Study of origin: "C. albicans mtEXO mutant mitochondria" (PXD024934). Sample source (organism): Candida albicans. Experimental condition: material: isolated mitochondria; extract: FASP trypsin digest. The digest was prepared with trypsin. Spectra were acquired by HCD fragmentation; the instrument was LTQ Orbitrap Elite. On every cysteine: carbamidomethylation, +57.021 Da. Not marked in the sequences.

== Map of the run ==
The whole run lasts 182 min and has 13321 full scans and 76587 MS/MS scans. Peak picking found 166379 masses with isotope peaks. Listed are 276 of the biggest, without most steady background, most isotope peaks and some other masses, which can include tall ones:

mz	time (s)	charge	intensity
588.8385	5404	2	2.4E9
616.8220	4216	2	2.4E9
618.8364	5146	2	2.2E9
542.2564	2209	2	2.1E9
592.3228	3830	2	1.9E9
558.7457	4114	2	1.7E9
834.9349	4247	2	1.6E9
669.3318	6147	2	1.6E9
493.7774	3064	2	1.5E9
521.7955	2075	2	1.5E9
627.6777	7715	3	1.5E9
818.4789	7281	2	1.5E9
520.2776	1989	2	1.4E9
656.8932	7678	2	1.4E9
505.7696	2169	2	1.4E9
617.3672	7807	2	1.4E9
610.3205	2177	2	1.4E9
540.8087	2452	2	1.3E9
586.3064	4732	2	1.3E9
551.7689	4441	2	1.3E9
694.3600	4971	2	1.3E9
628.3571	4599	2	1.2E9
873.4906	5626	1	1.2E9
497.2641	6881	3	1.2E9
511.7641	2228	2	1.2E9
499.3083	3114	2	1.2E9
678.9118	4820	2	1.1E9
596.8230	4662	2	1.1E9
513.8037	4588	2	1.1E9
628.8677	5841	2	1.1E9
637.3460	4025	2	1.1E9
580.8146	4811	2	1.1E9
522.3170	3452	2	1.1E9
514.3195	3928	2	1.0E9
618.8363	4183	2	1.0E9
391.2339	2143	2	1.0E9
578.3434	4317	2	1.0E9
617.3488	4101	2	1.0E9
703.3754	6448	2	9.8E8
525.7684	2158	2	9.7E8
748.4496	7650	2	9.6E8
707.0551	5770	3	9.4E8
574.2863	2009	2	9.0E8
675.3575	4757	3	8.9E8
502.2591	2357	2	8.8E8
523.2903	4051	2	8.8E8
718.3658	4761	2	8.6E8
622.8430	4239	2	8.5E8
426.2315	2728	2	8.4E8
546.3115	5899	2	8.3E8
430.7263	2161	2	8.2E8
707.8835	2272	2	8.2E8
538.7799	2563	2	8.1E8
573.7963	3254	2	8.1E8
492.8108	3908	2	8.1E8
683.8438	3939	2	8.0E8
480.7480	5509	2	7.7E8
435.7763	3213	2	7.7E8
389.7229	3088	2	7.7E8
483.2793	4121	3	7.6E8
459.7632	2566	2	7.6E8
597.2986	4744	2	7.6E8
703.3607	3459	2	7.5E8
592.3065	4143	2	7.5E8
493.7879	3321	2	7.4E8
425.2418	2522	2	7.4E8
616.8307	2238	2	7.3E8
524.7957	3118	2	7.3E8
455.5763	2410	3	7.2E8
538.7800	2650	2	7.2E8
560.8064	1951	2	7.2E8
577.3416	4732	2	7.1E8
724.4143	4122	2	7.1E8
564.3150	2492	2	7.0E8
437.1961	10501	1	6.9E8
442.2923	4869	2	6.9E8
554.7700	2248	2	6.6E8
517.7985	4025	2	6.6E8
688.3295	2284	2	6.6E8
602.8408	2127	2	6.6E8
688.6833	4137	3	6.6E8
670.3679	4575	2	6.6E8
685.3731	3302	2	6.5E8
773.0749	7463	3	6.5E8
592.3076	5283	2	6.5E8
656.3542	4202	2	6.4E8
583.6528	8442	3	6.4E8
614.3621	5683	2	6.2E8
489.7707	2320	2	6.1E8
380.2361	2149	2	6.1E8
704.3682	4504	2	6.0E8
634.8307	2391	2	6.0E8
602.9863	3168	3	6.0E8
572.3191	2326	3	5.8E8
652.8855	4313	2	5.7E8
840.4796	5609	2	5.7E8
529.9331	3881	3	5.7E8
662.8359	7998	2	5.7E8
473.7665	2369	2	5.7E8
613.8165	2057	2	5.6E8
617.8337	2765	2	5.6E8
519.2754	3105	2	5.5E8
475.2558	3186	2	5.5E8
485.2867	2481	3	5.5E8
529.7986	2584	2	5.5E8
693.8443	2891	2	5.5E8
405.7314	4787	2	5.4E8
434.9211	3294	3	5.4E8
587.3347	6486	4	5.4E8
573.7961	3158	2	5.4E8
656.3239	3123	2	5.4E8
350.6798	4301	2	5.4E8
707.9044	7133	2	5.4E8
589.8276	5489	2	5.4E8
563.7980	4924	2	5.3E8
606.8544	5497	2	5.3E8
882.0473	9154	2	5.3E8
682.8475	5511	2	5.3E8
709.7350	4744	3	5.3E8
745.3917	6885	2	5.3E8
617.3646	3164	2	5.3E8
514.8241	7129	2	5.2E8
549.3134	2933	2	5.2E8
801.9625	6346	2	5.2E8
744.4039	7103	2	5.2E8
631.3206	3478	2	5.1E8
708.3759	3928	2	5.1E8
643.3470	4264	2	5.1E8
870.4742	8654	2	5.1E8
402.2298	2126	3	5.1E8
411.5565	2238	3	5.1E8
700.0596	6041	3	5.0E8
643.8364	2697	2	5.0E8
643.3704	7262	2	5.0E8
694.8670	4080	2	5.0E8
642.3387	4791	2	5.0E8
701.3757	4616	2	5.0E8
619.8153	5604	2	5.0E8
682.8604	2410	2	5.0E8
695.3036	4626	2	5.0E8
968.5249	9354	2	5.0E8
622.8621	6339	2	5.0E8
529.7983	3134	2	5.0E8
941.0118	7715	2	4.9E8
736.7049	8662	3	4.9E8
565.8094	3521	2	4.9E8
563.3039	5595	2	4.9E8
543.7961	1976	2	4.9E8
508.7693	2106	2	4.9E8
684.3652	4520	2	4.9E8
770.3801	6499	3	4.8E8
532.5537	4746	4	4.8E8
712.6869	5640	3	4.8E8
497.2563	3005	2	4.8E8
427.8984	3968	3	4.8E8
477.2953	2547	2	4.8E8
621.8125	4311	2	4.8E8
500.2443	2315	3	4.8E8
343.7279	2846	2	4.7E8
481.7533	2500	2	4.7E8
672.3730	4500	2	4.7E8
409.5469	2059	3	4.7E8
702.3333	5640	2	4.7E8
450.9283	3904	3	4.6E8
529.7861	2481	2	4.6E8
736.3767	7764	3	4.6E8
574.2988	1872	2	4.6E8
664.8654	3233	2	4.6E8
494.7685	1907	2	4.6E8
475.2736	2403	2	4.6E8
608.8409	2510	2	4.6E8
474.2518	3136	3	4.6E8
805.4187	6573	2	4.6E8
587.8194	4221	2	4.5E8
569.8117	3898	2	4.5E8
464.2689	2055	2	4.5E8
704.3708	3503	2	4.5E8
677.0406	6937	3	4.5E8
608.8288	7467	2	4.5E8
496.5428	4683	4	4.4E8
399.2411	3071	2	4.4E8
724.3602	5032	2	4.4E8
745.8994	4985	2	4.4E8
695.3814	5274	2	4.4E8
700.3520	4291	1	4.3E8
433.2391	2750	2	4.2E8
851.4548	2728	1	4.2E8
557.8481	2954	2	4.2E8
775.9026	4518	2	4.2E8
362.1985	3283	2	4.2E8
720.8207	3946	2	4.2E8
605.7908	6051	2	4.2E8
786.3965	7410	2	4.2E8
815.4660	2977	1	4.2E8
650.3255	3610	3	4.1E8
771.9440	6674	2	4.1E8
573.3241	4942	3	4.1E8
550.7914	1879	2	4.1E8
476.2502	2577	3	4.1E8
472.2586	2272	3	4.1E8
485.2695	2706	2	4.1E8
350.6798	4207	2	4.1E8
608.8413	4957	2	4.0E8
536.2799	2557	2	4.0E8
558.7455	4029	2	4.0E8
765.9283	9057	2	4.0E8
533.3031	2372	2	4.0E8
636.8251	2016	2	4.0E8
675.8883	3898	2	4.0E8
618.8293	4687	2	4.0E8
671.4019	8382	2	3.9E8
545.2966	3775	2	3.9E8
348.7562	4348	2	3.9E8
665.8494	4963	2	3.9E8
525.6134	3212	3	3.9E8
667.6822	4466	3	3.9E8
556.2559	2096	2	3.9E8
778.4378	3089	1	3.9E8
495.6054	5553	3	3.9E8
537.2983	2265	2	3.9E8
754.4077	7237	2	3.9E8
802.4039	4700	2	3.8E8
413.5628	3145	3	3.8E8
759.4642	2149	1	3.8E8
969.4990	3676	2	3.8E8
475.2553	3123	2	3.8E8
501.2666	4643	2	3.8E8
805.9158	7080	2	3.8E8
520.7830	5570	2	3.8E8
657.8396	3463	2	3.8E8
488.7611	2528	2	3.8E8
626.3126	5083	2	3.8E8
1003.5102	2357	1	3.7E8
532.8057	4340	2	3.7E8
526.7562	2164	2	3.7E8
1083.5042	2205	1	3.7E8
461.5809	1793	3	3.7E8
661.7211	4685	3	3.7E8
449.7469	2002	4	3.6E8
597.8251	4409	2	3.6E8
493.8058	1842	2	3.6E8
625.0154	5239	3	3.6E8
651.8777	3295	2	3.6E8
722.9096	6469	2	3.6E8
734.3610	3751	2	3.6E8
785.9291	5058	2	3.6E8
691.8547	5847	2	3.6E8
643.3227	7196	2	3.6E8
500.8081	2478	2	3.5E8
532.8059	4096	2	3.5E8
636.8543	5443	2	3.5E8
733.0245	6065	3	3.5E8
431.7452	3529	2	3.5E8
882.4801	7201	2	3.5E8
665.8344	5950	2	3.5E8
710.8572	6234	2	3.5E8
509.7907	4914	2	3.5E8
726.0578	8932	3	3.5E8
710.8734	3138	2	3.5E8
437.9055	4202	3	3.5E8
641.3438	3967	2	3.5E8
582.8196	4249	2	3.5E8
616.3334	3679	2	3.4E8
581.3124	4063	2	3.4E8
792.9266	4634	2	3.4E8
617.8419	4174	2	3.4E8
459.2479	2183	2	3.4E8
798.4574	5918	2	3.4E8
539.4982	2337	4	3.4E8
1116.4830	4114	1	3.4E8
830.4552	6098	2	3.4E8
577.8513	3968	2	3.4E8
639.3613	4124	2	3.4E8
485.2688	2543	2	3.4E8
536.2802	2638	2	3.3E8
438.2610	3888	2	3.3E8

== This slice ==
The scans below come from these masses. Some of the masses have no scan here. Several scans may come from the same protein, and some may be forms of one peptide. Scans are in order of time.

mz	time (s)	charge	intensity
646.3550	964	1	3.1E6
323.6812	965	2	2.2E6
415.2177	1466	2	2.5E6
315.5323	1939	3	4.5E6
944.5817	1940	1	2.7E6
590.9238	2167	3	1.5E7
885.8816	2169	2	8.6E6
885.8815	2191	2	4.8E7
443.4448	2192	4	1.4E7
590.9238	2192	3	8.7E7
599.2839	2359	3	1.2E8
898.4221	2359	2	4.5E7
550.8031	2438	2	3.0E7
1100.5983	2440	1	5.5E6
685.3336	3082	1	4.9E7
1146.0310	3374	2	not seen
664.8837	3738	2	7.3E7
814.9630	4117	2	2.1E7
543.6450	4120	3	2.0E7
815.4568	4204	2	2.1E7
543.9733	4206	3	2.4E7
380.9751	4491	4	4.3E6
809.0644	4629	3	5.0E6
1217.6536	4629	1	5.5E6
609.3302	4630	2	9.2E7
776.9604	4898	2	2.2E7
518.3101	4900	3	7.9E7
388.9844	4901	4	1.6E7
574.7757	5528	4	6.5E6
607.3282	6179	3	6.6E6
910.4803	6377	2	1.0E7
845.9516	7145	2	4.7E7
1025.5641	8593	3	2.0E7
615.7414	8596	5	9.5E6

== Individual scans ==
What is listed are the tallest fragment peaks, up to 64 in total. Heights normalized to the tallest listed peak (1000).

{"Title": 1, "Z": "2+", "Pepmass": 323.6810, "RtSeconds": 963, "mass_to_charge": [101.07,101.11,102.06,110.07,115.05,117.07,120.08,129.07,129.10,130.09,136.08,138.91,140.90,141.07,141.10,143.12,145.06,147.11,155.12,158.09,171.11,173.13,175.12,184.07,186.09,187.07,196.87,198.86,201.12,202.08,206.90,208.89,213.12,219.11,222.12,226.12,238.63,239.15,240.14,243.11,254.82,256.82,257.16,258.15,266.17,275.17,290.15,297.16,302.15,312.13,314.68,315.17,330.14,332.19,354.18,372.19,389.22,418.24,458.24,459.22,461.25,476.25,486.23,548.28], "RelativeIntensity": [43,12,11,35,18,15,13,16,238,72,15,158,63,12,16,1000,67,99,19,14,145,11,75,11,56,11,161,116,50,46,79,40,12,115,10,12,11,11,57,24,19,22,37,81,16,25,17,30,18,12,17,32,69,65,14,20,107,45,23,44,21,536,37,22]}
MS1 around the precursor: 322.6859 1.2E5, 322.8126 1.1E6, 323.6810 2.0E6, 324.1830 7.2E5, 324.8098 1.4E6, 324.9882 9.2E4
Peptide call: GLSGGQK - firm
From: Elongation factor 3 (CEF3, P25997)
Fragment annotation:
101.07 immonium Q
101.11 immonium K
115.05 int GG
117.07 int SG-CO
129.10 y1-H2O
130.09 y1-NH3
143.12 a2
145.06 int SG
147.11 y1
158.09 int GQ-CO
171.11 b2
173.13 int LS-CO
184.07 int SGG-H2O
186.09 int GQ
201.12 int LS
202.08 int SGG
238.63 y5^2
240.14 b3-H2O
243.11 int GGQ
257.16 y2-H2O
258.15 b3
275.17 y2
297.16 b4-H2O
314.68 p-H2O^2
315.17 b4
330.14 int SGGQ
332.19 y3
354.18 b5-H2O
372.19 b5
389.22 y4
458.24 y5-H2O
459.22 y5-NH3
476.25 y5

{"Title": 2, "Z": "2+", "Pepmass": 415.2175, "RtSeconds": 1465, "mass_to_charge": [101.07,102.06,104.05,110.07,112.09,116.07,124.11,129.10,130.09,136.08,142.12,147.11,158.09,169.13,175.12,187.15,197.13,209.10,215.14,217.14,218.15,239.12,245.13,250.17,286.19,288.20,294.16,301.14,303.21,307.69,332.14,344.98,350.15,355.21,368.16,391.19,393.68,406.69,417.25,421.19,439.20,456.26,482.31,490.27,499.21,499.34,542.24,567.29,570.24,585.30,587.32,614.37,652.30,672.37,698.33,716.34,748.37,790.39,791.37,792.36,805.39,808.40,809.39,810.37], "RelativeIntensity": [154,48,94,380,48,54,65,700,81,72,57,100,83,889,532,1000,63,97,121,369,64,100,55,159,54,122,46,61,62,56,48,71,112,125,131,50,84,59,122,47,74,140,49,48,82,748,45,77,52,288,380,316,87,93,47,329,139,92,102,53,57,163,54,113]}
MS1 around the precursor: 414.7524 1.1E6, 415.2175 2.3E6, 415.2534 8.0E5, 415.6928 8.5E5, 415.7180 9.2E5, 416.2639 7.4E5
Peptide call: LMETHAK - firm
From: Elongation factor 3 (CEF3, P25997)
Fragment annotation:
102.06 immonium E
104.05 immonium M
110.07 immonium H
129.10 y1-H2O
130.09 y1-NH3
147.11 y1
217.14 a2
218.15 y2
245.13 b2
350.15 int ETH-H2O
355.21 y3
368.16 int ETH
439.20 int ETHA
456.26 y4
567.29 y5-H2O
585.30 y5
698.33 y6-H2O
716.34 y6

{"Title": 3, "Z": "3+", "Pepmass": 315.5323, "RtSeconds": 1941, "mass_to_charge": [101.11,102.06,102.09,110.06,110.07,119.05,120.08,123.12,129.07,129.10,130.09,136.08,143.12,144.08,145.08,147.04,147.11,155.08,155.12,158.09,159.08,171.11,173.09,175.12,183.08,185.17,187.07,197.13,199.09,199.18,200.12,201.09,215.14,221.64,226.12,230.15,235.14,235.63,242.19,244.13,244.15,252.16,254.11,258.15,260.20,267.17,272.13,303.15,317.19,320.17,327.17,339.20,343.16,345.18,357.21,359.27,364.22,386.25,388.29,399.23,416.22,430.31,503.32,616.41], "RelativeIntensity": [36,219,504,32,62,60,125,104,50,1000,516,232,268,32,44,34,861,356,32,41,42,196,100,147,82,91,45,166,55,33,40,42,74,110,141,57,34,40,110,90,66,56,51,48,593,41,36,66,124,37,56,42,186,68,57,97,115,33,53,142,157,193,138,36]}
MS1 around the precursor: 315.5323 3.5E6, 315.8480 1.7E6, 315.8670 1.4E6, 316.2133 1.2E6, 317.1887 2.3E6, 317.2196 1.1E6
Peptide call: TKDAVAVLK - firm
From: Large ribosomal subunit protein uL4 (RPL4B, A0A1D8PFV1)
Fragment annotation:
101.11 immonium K
129.10 y1-H2O
130.09 y1-NH3
147.11 y1
173.09 b3^2
230.15 b2
242.19 y2-H2O
258.15 b5^2
260.20 y2
327.17 b3-H2O
345.18 b3
359.27 y3
416.22 b4
430.31 y4

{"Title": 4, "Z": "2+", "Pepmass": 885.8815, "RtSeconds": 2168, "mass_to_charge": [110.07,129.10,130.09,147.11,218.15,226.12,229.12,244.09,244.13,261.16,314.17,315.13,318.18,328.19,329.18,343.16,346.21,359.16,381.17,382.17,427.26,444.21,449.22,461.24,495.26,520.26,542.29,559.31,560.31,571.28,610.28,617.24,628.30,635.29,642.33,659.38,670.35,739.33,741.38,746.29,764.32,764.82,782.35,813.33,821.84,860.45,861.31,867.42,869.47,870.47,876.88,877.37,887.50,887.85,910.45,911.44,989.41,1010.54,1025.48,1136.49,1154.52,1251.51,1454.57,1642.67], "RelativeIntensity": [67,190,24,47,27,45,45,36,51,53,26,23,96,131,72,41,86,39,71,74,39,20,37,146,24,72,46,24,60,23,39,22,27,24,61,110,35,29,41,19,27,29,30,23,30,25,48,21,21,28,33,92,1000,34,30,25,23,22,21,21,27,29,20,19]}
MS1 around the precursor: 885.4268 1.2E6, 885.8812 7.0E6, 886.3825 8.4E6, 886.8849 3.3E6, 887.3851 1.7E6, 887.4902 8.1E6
Peptide call: KDDEEEDKFDAMGNK - firm
From: Elongation factor 3 (CEF3, P25997)
Fragment annotation:
129.10 y1-H2O
130.09 y1-NH3
147.11 y1
226.12 b2-H2O
244.13 b2
261.16 y2
318.18 y3
359.16 b3
449.22 y4
520.26 y5
617.24 b5
635.29 y6
746.29 b6
764.32 y13^2
764.82 y13^2 M+1
782.35 y7
813.33 y14-NH3^2
821.84 y14^2
861.31 b7
876.88 p-H2O^2
877.37 p-NH3^2
910.45 y8
989.41 b8
1025.48 y9
1136.49 b9
1154.52 y10
1251.51 b10
1642.67 y14

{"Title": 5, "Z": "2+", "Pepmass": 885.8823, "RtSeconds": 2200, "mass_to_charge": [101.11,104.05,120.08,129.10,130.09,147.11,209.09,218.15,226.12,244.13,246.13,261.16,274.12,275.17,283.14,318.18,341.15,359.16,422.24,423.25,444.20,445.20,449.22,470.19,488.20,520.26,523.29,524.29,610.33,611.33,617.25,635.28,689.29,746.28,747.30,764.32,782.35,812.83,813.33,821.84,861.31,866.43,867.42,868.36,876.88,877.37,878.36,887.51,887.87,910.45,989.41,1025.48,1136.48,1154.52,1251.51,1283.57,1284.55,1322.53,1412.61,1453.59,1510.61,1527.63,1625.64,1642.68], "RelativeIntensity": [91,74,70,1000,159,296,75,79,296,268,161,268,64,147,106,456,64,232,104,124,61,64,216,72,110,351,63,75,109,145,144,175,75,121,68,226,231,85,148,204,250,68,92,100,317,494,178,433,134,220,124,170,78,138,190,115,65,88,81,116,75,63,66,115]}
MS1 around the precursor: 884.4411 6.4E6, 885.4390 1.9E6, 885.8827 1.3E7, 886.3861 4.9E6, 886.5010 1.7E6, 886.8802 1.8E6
The same precursor as scan 4. Recurring here: that scan's y6, y7, y8, y9, y10, y13^2, y14 and y14^2.
Peptide call: KDDEEEDKFDAMGNK - firm
From: Elongation factor 3 (CEF3, P25997)
Fragment annotation:
101.11 a1
104.05 immonium M
120.08 immonium F
129.10 y1-H2O
130.09 y1-NH3
147.11 y1
226.12 b2-H2O
244.13 b2
261.16 y2
318.18 y3
341.15 b3-H2O
359.16 b3
449.22 y4
470.19 b4-H2O
488.20 b4
520.26 y5
617.25 b5
635.28 y6
746.28 b6
747.30 b13-NH3^2
764.32 y13^2
782.35 y7
812.83 b14^2
813.33 y14-NH3^2
821.84 y14^2
861.31 b7
876.88 p-H2O^2
877.37 p-NH3^2
910.45 y8
989.41 b8
1025.48 y9
1136.48 b9
1154.52 y10
1251.51 b10
1283.57 y11
1322.53 b11
1412.61 y12
1453.59 b12
1510.61 b13
1527.63 y13
1625.64 y14-NH3
1642.68 y14

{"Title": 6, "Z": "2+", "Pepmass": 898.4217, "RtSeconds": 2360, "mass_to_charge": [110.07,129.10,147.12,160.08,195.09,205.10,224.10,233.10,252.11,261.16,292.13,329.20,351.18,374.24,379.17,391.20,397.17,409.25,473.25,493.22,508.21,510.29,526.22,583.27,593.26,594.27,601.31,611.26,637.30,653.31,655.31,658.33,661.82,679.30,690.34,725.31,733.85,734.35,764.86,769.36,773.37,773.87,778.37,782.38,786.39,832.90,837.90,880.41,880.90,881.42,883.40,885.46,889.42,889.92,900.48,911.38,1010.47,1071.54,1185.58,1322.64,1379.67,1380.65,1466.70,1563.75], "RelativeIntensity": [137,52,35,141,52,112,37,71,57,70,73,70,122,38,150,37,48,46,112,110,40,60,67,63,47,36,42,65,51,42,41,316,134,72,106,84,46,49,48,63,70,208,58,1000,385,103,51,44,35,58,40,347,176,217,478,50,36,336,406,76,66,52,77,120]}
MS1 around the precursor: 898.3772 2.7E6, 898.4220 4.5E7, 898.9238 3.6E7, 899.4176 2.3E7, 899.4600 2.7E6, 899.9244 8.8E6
Peptide call: MTPSGHNWVQGQGSGPR - firm
From: Elongation factor 3 (CEF3, P25997)
Fragment annotation:
110.07 immonium H
195.09 int GH
205.10 a2
233.10 b2
252.11 int HN
329.20 y3
379.17 int PSGH
473.25 y5
493.22 int PSGHN
583.27 a6
593.26 b6-H2O
601.31 y6
611.26 b6
653.31 y12-NH3^2
658.33 y7
661.82 y12^2
679.30 int PSGHNW
690.34 y13^2
725.31 b7
733.85 y14^2
734.35 y14^2 M+1
769.36 y8-NH3
773.37 y15-H2O^2
773.87 y15-NH3^2
782.38 y15^2
786.39 y8
832.90 y16^2
883.40 a8
885.46 y9
889.42 p-H2O^2
889.92 p-NH3^2
911.38 b8
1010.47 b9
1071.54 y10
1185.58 y11
1322.64 y12
1379.67 y13
1466.70 y14
1563.75 y15

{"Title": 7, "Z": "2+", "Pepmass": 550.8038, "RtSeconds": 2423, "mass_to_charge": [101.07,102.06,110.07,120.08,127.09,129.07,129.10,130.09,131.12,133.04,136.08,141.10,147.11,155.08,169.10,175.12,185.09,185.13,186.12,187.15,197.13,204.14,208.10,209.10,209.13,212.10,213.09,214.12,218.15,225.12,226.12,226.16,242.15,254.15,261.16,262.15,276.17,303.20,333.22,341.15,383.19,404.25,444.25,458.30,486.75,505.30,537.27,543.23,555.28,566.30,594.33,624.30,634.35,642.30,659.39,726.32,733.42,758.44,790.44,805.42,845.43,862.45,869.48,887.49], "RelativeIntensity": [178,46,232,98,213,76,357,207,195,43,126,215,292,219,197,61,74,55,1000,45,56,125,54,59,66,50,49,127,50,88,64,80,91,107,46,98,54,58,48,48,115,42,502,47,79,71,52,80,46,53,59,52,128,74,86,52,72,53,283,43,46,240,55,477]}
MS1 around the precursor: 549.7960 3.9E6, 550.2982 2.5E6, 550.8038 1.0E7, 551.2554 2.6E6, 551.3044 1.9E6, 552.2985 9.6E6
Peptide call: NVPGVETASVK - firm
From: Large ribosomal subunit protein uL4 (RPL4B, A0A1D8PFV1)
Fragment annotation:
102.06 immonium E
127.09 int PG-CO
129.10 y1-H2O
130.09 y1-NH3
147.11 y1
155.08 int PG
186.12 a2
197.13 int VP
214.12 b2
254.15 int VPG
333.22 y3
383.19 int PGVE
404.25 y4
444.25 y9^2
505.30 y5
555.28 int PGVETA
634.35 y6
733.42 y7
790.44 y8
869.48 y9-H2O
887.49 y9

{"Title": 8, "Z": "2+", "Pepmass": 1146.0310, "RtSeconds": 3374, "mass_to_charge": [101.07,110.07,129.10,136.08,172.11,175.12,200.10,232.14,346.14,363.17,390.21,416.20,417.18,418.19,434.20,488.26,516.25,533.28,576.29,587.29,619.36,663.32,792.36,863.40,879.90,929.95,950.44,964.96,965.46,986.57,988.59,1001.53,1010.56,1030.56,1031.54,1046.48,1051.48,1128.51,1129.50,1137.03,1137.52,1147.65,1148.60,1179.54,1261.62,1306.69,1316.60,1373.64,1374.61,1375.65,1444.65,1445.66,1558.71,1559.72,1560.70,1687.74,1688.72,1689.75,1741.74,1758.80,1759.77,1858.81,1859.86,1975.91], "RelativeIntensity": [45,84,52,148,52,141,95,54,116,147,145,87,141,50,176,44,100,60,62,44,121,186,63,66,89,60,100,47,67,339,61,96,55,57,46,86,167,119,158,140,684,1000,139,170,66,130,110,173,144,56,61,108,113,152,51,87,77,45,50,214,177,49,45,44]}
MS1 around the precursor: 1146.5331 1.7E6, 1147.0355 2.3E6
Peptide call: QAYAVAENAGHQTSAESWGTGR - firm
From: Large ribosomal subunit protein uL4 (RPL4B, A0A1D8PFV1)
Fragment annotation:
101.07 a1
110.07 immonium H
136.08 immonium Y
172.11 a2
175.12 y1
200.10 b2
232.14 y2
346.14 b3-NH3
363.17 b3
390.21 y4
416.20 b4-H2O
417.18 b4-NH3
434.20 b4
516.25 b5-NH3
533.28 b5
576.29 y5
587.29 b6-NH3
663.32 y6
792.36 y7
863.40 y8
879.90 y17^2
950.44 y9
964.96 y19^2
965.46 y19^2 M+1
1046.48 y20^2
1051.48 y10
1137.03 p-H2O^2
1137.52 p-NH3^2
1179.54 y11
1316.60 y12
1373.64 y13
1444.65 y14
1558.71 y15
1559.72 y15 M+1
1687.74 y16
1741.74 y17-NH3
1758.80 y17

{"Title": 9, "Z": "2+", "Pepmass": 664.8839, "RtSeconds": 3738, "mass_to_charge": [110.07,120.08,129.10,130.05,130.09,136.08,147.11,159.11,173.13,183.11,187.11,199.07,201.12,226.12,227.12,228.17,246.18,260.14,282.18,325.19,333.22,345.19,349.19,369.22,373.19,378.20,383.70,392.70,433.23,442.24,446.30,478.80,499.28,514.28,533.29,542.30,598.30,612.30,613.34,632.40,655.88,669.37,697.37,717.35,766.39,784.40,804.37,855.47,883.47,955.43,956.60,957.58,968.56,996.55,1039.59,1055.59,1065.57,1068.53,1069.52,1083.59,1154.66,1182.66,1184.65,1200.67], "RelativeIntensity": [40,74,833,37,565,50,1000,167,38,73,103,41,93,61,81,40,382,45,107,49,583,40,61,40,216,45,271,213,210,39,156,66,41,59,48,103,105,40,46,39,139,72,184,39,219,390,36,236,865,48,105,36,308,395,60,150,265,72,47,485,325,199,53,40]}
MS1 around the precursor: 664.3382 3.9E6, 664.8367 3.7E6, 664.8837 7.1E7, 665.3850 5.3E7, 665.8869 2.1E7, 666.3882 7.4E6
Peptide call: (ac)-SSRPQVSVISVK - firm
From: Large ribosomal subunit protein uL4 (RPL4B, A0A1D8PFV1)
Fragment annotation:
129.10 y1-H2O
130.05 b1
130.09 y1-NH3
147.11 y1
159.11 int VS-CO
173.13 int IS-CO
183.11 int IS-H2O
187.11 int VS
199.07 b2-H2O
201.12 int IS
226.12 int PQ
228.17 y2-H2O
246.18 y2
325.19 int PQV
333.22 y3
345.19 a3
349.19 b6^2
373.19 b3
383.70 b7-H2O^2
392.70 b7^2
433.23 b8-H2O^2
442.24 b8^2
446.30 y4
478.80 y9^2
533.29 b10-H2O^2
542.30 b10^2
598.30 b5
632.40 y6
655.88 p-H2O^2
669.37 a6
697.37 b6
766.39 b7-H2O
784.40 b7
855.47 a8
883.47 b8
968.56 a9
996.55 b9
1055.59 a10
1065.57 b10-H2O
1083.59 b10
1154.66 a11
1182.66 b11

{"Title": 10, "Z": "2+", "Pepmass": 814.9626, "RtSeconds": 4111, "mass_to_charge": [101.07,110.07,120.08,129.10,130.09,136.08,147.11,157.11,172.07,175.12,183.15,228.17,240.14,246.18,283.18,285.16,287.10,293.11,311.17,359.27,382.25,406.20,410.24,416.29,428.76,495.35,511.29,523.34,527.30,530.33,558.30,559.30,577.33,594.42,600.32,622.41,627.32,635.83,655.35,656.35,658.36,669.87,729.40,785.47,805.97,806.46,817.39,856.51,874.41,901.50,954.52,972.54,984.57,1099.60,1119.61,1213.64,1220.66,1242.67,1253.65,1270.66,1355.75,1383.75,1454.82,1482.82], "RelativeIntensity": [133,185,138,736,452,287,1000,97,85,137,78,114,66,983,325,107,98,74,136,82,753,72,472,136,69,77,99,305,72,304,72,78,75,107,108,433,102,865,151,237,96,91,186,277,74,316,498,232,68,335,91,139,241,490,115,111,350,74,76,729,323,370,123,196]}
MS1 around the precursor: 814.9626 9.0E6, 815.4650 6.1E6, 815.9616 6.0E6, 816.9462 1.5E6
Peptide call: RGPLVVYAQDNGIVK - firm
From: Large ribosomal subunit protein uL4 (RPL4B, A0A1D8PFV1)
Fragment annotation:
101.07 immonium Q
129.10 y1-H2O
130.09 y1-NH3
136.08 immonium Y
147.11 y1
172.07 int NG
228.17 y2-H2O
246.18 y2
285.16 int NGI
287.10 int DNG
359.27 y3
416.29 y4
428.76 b8^2
495.35 a5
523.34 b5
530.33 y5
594.42 a6
622.41 b6
627.32 b12-NH3^2
635.83 b12^2
785.47 b7
805.97 p-H2O^2
806.46 p-NH3^2
856.51 b8
984.57 b9
1099.60 b10
1213.64 b11
1242.67 a12
1253.65 b12-NH3
1270.66 b12
1355.75 a13
1383.75 b13
1454.82 a14
1482.82 b14

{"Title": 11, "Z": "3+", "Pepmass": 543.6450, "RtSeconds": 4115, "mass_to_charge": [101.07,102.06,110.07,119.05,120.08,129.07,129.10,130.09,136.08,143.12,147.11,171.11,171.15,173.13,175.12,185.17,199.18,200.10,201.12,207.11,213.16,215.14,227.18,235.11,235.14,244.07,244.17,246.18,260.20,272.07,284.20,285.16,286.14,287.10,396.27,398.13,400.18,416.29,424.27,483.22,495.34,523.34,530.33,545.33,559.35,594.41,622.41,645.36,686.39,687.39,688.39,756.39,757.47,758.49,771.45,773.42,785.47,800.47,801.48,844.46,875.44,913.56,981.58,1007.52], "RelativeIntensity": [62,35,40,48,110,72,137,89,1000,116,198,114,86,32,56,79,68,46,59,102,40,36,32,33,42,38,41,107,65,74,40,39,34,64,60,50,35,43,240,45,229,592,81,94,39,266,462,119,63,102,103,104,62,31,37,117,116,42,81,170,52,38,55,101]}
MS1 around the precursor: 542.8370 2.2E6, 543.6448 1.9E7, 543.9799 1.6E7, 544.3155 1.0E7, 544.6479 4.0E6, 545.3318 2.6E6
The same neutral mass as scan 10, in a different charge state and at about the same time. Recurring here: scan 10's b5, b6, b7, y1, y2, y4 and y5.
Peptide call: RGPLVVYAQDNGIVK - firm
From: Large ribosomal subunit protein uL4 (RPL4B, A0A1D8PFV1)
Fragment annotation:
101.07 immonium Q
129.10 y1-H2O
130.09 y1-NH3
136.08 immonium Y
143.12 int GI-CO
147.11 y1
171.11 int GI
185.17 int LV-CO
200.10 int AQ
207.11 int YA-CO
213.16 int LV
235.11 int YA
246.18 y2
285.16 int NGI
287.10 int DNG
396.27 a4
400.18 int DNGI
416.29 y4
424.27 b4
495.34 a5
523.34 b5
530.33 y5
594.41 a6
622.41 b6
645.36 y6
756.39 y7-NH3
773.42 y7
785.47 b7
844.46 y8
1007.52 y9

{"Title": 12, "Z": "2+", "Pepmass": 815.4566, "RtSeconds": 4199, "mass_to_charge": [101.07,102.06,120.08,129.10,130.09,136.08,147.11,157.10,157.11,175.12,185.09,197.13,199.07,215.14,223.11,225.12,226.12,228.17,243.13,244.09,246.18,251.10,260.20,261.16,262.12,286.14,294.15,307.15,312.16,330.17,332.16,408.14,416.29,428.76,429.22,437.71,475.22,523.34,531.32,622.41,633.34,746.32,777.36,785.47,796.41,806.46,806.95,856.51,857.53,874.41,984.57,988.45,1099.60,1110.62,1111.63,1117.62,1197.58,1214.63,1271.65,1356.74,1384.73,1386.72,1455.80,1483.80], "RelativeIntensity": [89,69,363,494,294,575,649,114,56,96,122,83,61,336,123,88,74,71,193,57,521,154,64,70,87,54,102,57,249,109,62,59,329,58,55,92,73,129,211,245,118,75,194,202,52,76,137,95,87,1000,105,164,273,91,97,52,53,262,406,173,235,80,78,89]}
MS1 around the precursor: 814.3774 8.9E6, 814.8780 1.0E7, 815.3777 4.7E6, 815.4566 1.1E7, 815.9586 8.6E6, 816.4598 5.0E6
Compared with scan 11, the neutral mass is about 0.99 Da heavier. Recurring here: scan 11's b5, b6, b7, y1, y2 and y4. Shifted by that mass: scan 11's y5 to 531.32.
Peptide call: RGPLVVYAQDN(deam)GIVK - firm
From: Large ribosomal subunit protein uL4 (RPL4B, A0A1D8PFV1)
Fragment annotation:
101.07 immonium Q
129.10 y1-H2O
130.09 y1-NH3
136.08 immonium Y
147.11 y1
228.17 y2-H2O
244.09 int QD
246.18 y2
286.14 int N(deam)GI
416.29 y4
428.76 b8^2
523.34 b5
531.32 y5
622.41 b6
785.47 b7
806.95 p-NH3^2
856.51 b8
984.57 b9
1099.60 b10
1214.63 b11
1271.65 b12
1356.74 a13
1384.73 b13
1455.80 y14-H2O
1483.80 b14

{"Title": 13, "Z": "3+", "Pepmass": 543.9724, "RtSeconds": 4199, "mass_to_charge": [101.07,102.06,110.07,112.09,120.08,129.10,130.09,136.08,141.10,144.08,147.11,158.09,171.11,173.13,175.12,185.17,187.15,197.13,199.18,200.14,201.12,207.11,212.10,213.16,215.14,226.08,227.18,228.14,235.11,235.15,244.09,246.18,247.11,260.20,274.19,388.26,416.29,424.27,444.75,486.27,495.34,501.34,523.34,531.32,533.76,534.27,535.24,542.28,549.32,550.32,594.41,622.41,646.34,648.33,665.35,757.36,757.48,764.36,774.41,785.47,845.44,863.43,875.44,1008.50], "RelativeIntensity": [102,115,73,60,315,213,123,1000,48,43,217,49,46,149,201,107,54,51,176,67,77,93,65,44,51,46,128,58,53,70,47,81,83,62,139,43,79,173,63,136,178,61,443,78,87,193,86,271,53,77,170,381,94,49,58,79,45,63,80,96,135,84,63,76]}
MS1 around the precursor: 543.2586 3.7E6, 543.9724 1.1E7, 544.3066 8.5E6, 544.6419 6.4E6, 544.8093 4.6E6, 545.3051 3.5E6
The same neutral mass as scan 12, in a different charge state and at about the same time. Recurring here: scan 12's b5, b6, b7, y1, y2, y4 and y5.
Peptide call: RGPLVVYAQDN(deam)GIVK - firm
From: Large ribosomal subunit protein uL4 (RPL4B, A0A1D8PFV1)
Fragment annotation:
101.07 immonium Q
112.09 immonium R-NH3
129.10 y1-H2O
130.09 y1-NH3
136.08 immonium Y
147.11 y1
171.11 int GI
185.17 int LV-CO
207.11 int YA-CO
213.16 int LV
235.11 int YA
244.09 int QD
246.18 y2
416.29 y4
424.27 b4
495.34 a5
523.34 b5
531.32 y5
594.41 a6
622.41 b6
646.34 y6
757.48 a7
774.41 y7
785.47 b7
845.44 y8
1008.50 y9

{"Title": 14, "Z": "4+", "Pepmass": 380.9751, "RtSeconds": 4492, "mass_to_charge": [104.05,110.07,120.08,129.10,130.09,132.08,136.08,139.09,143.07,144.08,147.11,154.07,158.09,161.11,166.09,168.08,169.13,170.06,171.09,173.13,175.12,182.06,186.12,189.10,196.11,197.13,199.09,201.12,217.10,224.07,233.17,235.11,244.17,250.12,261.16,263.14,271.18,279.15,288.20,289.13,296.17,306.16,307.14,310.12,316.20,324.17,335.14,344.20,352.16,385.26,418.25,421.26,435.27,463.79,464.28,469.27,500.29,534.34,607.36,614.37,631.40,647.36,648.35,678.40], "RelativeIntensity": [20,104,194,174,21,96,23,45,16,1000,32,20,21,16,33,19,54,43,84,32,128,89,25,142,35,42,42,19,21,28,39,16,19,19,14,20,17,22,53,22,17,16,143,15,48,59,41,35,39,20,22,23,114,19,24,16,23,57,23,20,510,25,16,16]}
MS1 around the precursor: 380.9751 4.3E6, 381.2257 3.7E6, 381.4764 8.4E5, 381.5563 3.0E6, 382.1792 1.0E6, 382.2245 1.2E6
Peptide call: PVRPDLVHSVFVR - tentative
From: Large ribosomal subunit protein uL4 (RPL4B, A0A1D8PFV1), if the peptide is right
Fragment annotation:
110.07 immonium H
120.08 immonium F
158.09 y1-NH3
169.13 a2
175.12 y1
197.13 b2
421.26 y3
607.36 y5
678.40 b6

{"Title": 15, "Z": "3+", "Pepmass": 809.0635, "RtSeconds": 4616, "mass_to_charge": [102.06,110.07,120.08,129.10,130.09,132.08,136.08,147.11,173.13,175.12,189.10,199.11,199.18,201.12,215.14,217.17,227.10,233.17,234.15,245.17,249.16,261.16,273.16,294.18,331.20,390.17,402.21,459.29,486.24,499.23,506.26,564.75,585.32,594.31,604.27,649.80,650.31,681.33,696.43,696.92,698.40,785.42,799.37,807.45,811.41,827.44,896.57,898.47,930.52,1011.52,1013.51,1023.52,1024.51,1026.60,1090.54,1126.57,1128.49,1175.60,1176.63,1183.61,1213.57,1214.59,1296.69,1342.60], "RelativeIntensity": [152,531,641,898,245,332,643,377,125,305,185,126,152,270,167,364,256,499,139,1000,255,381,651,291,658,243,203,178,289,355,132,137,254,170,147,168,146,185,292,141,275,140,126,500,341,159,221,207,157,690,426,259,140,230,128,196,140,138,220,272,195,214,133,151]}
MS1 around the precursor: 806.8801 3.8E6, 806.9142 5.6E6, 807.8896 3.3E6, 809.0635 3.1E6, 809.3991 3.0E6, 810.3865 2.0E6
Peptide call: KEIEEHCAMLGLDAELVSHSR isolated at M+1 - firm
From: Elongation factor 3 (CEF3, P25997)
Fragment annotation:
102.06 immonium E
110.07 immonium H
175.12 y1
486.24 y4
499.23 b8^2
564.75 b9^2
585.32 y5
649.80 b11^2
698.40 y6
799.37 b14^2
827.44 y7
898.47 y8
1013.51 y9
1128.49 b9
1183.61 y11
1296.69 y12

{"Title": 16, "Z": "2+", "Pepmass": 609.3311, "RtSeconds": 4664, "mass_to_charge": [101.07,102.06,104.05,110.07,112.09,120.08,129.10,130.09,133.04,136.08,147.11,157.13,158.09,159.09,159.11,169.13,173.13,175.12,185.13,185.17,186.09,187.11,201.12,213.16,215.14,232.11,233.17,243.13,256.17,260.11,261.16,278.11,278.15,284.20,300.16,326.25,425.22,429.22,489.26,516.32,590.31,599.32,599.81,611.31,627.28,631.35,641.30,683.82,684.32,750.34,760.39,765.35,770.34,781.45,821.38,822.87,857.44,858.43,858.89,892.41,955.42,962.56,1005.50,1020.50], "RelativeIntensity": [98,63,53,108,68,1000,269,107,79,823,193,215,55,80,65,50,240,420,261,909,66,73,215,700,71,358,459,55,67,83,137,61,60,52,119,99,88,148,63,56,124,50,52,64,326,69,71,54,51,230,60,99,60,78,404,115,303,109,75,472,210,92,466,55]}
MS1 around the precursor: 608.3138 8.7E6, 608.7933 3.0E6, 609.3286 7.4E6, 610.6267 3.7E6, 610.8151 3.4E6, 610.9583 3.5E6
Peptide call: LVLAACTWQR - firm
From: Elongation factor 3 (CEF3, P25997)
Fragment annotation:
101.07 immonium Q
112.09 immonium R-NH3
133.04 immonium C(cam)
158.09 y1-NH3
159.09 immonium W
175.12 y1
185.17 a2
213.16 b2
256.17 int LAA
284.20 int VLA
326.25 b3
489.26 y3
590.31 y4
750.34 y5
821.38 y6
892.41 y7
1005.50 y8

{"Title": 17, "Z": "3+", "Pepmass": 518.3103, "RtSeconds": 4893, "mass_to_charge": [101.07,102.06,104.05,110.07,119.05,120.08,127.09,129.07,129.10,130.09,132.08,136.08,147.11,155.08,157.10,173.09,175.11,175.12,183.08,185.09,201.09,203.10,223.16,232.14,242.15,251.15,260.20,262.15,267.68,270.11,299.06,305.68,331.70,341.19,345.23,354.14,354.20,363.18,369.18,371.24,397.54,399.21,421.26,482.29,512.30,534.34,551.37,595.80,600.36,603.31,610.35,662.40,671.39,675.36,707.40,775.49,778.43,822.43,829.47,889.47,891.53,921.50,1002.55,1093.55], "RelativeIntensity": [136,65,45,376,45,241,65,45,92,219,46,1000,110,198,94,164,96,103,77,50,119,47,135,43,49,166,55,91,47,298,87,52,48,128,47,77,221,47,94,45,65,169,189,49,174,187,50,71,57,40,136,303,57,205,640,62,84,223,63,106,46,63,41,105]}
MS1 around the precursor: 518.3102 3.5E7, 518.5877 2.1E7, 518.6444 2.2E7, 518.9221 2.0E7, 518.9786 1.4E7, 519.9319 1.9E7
Peptide call: HLGLLQLAPGAHLGR - firm
From: Large ribosomal subunit protein uL4 (RPL4B, A0A1D8PFV1)
Fragment annotation:
101.07 immonium Q
110.07 immonium H
175.12 y1
223.16 a2
232.14 y2
251.15 b2
267.68 b5^2
305.68 y6^2
331.70 b6^2
345.23 y3
354.20 y7^2
363.18 int PGAH
421.26 b4
482.29 y4
534.34 b5
610.35 y6
662.40 b6
707.40 y7
775.49 b7
778.43 y8
891.53 y9
1002.55 y10-NH3

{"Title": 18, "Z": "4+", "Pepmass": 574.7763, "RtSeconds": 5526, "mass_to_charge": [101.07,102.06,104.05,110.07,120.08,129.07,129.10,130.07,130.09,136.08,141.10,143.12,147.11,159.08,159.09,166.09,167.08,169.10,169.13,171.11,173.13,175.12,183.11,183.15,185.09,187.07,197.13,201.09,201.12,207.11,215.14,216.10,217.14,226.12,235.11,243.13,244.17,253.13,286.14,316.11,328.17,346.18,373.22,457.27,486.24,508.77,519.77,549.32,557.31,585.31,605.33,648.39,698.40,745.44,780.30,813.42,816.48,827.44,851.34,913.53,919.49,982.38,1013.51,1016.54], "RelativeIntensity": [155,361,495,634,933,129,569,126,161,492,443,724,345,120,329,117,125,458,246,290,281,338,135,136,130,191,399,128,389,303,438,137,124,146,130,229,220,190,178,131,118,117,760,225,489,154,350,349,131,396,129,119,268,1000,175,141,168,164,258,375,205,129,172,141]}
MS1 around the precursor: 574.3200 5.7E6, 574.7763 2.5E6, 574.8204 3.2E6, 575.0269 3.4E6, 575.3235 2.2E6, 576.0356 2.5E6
Peptide call: EIEEHCAMLGLDAELVSHSR - good
From: Elongation factor 3 (CEF3, P25997)
Fragment annotation:
102.06 a1
104.05 immonium M
110.07 immonium H
175.12 y1
215.14 a2
235.11 y4-NH3^2
243.13 b2
286.14 int GLD
486.24 y4
585.31 y5
698.40 y6
780.30 b6-H2O
827.44 y7
851.34 b7-H2O
982.38 b8-H2O
1013.51 y9
Probably mixed in: FSPAPVGFGLR, charge 2, m/z 574.32; its peaks: y5 549.32, y6 648.39, y7 745.44, y8 816.48, y9 913.53

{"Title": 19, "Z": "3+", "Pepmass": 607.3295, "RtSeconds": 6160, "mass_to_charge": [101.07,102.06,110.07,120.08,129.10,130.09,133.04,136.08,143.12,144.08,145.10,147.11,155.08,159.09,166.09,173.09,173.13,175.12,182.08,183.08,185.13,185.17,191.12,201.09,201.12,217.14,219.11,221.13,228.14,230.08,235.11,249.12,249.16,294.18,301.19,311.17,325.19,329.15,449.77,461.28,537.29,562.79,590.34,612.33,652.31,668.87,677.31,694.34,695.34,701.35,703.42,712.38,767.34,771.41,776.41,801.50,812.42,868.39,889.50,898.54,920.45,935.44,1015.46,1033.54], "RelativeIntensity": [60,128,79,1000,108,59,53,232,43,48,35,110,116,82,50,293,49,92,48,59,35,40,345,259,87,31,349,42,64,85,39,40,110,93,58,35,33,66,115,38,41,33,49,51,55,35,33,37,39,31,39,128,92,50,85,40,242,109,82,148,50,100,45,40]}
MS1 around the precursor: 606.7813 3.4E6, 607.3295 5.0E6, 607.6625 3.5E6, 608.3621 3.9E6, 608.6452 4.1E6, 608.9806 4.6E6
Peptide call: AFEGGIVIITHSAEFTK - good
From: Elongation factor 3 (CEF3, P25997)
Fragment annotation:
102.06 immonium E
110.07 immonium H
120.08 immonium F
129.10 y1-H2O
130.09 y1-NH3
147.11 y1
191.12 a2
219.11 b2
228.14 int GGI
920.45 y8
1033.54 y9
Probably mixed in: EAFTDDGWFK, charge 2, m/z 608.27; its peaks: b2 201.09, y2 294.18, y5 652.31, y6 767.34, y7 868.39, y8 1015.46

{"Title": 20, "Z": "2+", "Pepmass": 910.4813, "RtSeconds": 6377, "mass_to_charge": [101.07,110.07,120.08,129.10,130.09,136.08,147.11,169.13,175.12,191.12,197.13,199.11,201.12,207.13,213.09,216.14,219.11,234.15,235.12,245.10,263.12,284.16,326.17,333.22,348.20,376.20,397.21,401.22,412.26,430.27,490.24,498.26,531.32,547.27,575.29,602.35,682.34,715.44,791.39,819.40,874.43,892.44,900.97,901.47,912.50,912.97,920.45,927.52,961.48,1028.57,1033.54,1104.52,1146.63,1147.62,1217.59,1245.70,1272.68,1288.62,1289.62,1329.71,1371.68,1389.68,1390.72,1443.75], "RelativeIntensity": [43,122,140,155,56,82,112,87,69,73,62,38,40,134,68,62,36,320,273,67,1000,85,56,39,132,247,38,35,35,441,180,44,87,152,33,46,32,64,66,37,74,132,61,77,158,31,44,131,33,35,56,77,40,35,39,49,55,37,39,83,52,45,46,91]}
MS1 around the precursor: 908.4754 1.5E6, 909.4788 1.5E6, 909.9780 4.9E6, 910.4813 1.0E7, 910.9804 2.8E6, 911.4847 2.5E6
The same neutral mass as scan 19, at another charge, but 4 min later. Shared peaks include that scan's b2, y1, y8 and y9.
Peptide call: AFEGGIVIITHSAEFTK - good
From: Elongation factor 3 (CEF3, P25997)
Fragment annotation:
110.07 immonium H
120.08 immonium F
129.10 y1-H2O
130.09 y1-NH3
147.11 y1
191.12 a2
219.11 b2
575.29 b6
682.34 y6
819.40 y7
901.47 p-H2O^2
920.45 y8
1033.54 y9
1146.63 y10
1245.70 y11

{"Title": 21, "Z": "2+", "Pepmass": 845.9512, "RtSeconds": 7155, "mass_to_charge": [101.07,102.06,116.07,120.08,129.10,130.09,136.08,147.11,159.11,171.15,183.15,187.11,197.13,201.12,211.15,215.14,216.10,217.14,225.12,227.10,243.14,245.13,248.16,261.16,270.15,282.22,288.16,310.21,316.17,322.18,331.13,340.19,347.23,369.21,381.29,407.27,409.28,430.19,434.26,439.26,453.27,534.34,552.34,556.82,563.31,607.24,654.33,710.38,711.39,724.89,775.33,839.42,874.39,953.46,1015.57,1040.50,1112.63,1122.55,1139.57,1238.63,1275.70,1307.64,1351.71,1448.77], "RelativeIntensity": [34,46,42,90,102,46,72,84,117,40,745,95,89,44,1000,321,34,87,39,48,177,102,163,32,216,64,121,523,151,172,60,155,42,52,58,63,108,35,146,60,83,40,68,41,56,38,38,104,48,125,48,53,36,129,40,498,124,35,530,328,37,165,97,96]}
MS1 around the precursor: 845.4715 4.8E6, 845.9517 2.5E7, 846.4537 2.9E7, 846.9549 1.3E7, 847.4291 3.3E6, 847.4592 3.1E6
Peptide call: ELPLVVSNEFESVTK - firm
From: Large ribosomal subunit protein uL4 (RPL4B, A0A1D8PFV1)
Fragment annotation:
102.06 a1
120.08 immonium F
129.10 y1-H2O
130.09 y1-NH3
147.11 y1
159.11 int VS-CO
183.15 int LP-CO
187.11 int VS
201.12 int VT
211.15 int LP
215.14 a2
225.12 b2-H2O
243.14 b2
248.16 y2
270.15 int SVT-H2O
288.16 int SVT
310.21 int PLV
322.18 b3-H2O
331.13 int SNE
340.19 b3
347.23 y3
409.28 int PLVV
434.26 y4
453.27 b4
534.34 b5-H2O
552.34 b5
563.31 y5
710.38 y6
724.89 y13^2
839.42 y7
953.46 y8
1040.50 y9
1139.57 y10
1238.63 y11
1351.71 y12
1448.77 y13

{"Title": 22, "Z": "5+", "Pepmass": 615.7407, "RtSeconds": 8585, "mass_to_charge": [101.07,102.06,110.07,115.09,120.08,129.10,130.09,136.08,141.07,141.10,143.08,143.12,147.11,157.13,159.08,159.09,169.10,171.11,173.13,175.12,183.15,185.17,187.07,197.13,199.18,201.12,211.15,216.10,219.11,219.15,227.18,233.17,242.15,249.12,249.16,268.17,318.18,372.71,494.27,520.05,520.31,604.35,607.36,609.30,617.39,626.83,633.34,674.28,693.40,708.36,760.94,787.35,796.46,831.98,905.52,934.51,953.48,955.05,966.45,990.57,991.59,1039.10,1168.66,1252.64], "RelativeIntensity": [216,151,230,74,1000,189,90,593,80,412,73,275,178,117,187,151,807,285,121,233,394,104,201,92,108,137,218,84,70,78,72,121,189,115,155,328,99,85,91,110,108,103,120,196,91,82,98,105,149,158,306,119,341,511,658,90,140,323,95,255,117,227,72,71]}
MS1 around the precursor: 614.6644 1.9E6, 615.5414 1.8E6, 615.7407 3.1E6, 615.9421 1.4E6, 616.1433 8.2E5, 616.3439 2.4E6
Peptide call: GEQGSSQLPLPAVFAAPVRPDLVHSVFVR isolated at M+1 - firm
From: Large ribosomal subunit protein uL4 (RPL4B, A0A1D8PFV1)
Fragment annotation:
101.07 immonium Q
102.06 immonium E
110.07 immonium H
120.08 immonium F
159.08 a2
175.12 y1
187.07 b2
268.17 int PAV
318.18 int AVF
372.71 y6^2
607.36 y5
674.28 b7
760.94 y13^2
796.46 y14^2
831.98 y15^2
905.52 y16^2
955.05 y17^2
990.57 y18^2
1039.10 y19^2
1168.66 y10

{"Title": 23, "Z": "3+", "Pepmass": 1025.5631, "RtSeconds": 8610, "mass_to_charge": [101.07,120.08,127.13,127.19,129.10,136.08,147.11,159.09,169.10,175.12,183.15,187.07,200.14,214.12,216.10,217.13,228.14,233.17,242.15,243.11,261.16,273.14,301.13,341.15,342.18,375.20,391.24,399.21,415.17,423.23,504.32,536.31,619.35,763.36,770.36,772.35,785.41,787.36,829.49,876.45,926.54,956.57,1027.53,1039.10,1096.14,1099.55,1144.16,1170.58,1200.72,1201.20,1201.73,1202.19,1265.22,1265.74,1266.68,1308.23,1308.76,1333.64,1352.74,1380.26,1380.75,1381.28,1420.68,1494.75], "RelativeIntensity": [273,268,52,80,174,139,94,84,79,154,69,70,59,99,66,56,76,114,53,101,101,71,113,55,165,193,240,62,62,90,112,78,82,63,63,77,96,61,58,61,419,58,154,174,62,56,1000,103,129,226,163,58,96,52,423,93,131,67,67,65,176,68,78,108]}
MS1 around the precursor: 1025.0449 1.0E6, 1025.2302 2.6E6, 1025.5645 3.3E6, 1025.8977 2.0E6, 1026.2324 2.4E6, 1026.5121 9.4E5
Peptide call: GEQGSSQLPLPAVFAAPVRPDLVHSVFVR isolated at M+1 - good
From: Large ribosomal subunit protein uL4 (RPL4B, A0A1D8PFV1)
Fragment annotation:
101.07 immonium Q
120.08 immonium F
175.12 y1
187.07 b2
536.31 y9^2
787.36 b8
956.57 y8
1039.10 y19^2
1144.16 y21^2
1200.72 y22^2
1308.23 y24^2
1380.26 y26^2
1380.75 y26^2 M+1

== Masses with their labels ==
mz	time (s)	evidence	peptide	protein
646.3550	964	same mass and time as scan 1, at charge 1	GLSGGQK	CEF3
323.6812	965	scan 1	GLSGGQK	CEF3
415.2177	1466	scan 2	LMETHAK	CEF3
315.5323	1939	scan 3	TKDAVAVLK	RPL4B
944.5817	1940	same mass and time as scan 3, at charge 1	TKDAVAVLK	RPL4B
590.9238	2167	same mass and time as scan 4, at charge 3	KDDEEEDKFDAMGNK	CEF3
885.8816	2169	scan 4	KDDEEEDKFDAMGNK	CEF3
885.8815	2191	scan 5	KDDEEEDKFDAMGNK	CEF3
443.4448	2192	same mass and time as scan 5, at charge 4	KDDEEEDKFDAMGNK	CEF3
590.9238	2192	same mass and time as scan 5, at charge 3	KDDEEEDKFDAMGNK	CEF3
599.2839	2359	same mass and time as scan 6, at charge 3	MTPSGHNWVQGQGSGPR	CEF3
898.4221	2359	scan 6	MTPSGHNWVQGQGSGPR	CEF3
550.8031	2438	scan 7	NVPGVETASVK	RPL4B
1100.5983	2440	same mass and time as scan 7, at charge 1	NVPGVETASVK	RPL4B
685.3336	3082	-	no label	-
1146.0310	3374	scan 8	QAYAVAENAGHQTSAESWGTGR	RPL4B
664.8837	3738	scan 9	(ac)-SSRPQVSVISVK	RPL4B
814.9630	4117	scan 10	RGPLVVYAQDNGIVK	RPL4B
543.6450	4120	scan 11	RGPLVVYAQDNGIVK	RPL4B
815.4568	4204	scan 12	RGPLVVYAQDN(deam)GIVK	RPL4B
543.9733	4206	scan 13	RGPLVVYAQDN(deam)GIVK	RPL4B
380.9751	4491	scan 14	PVRPDLVHSVFVR (only a guess)	RPL4B, if the peptide is right
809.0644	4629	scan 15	KEIEEHCAMLGLDAELVSHSR isolated at M+1	CEF3
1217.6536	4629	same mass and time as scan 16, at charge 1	LVLAACTWQR	CEF3
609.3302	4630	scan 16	LVLAACTWQR	CEF3
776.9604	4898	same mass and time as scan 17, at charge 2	HLGLLQLAPGAHLGR	RPL4B
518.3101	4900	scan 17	HLGLLQLAPGAHLGR	RPL4B
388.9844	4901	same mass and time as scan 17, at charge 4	HLGLLQLAPGAHLGR	RPL4B
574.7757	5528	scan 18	EIEEHCAMLGLDAELVSHSR	CEF3
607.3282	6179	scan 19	AFEGGIVIITHSAEFTK	CEF3
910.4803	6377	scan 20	AFEGGIVIITHSAEFTK	CEF3
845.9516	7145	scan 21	ELPLVVSNEFESVTK	RPL4B
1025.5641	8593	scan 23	GEQGSSQLPLPAVFAAPVRPDLVHSVFVR isolated at M+1	RPL4B
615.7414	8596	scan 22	GEQGSSQLPLPAVFAAPVRPDLVHSVFVR isolated at M+1	RPL4B

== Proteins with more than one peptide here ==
- Scans 1, 2, 4, 5, 6, 15, 16, 18, 19 and 20: 8 peptides of Elongation factor 3 (CEF3, P25997). These scans cover residues 850-856, 878-898, 901-907, 910-919, 946-962, 976-992 and 996-1010 of its 1050 residues.
- Scans 3, 7, 8, 9, 10, 11, 12, 13, 17, 21, 22 and 23: 8 peptides of Large ribosomal subunit protein uL4 (RPL4B, A0A1D8PFV1). These scans cover residues 2-42, 49-70, 148-171, 204-218 and 222-247 of its 363 residues. Scan 14 may belong here too.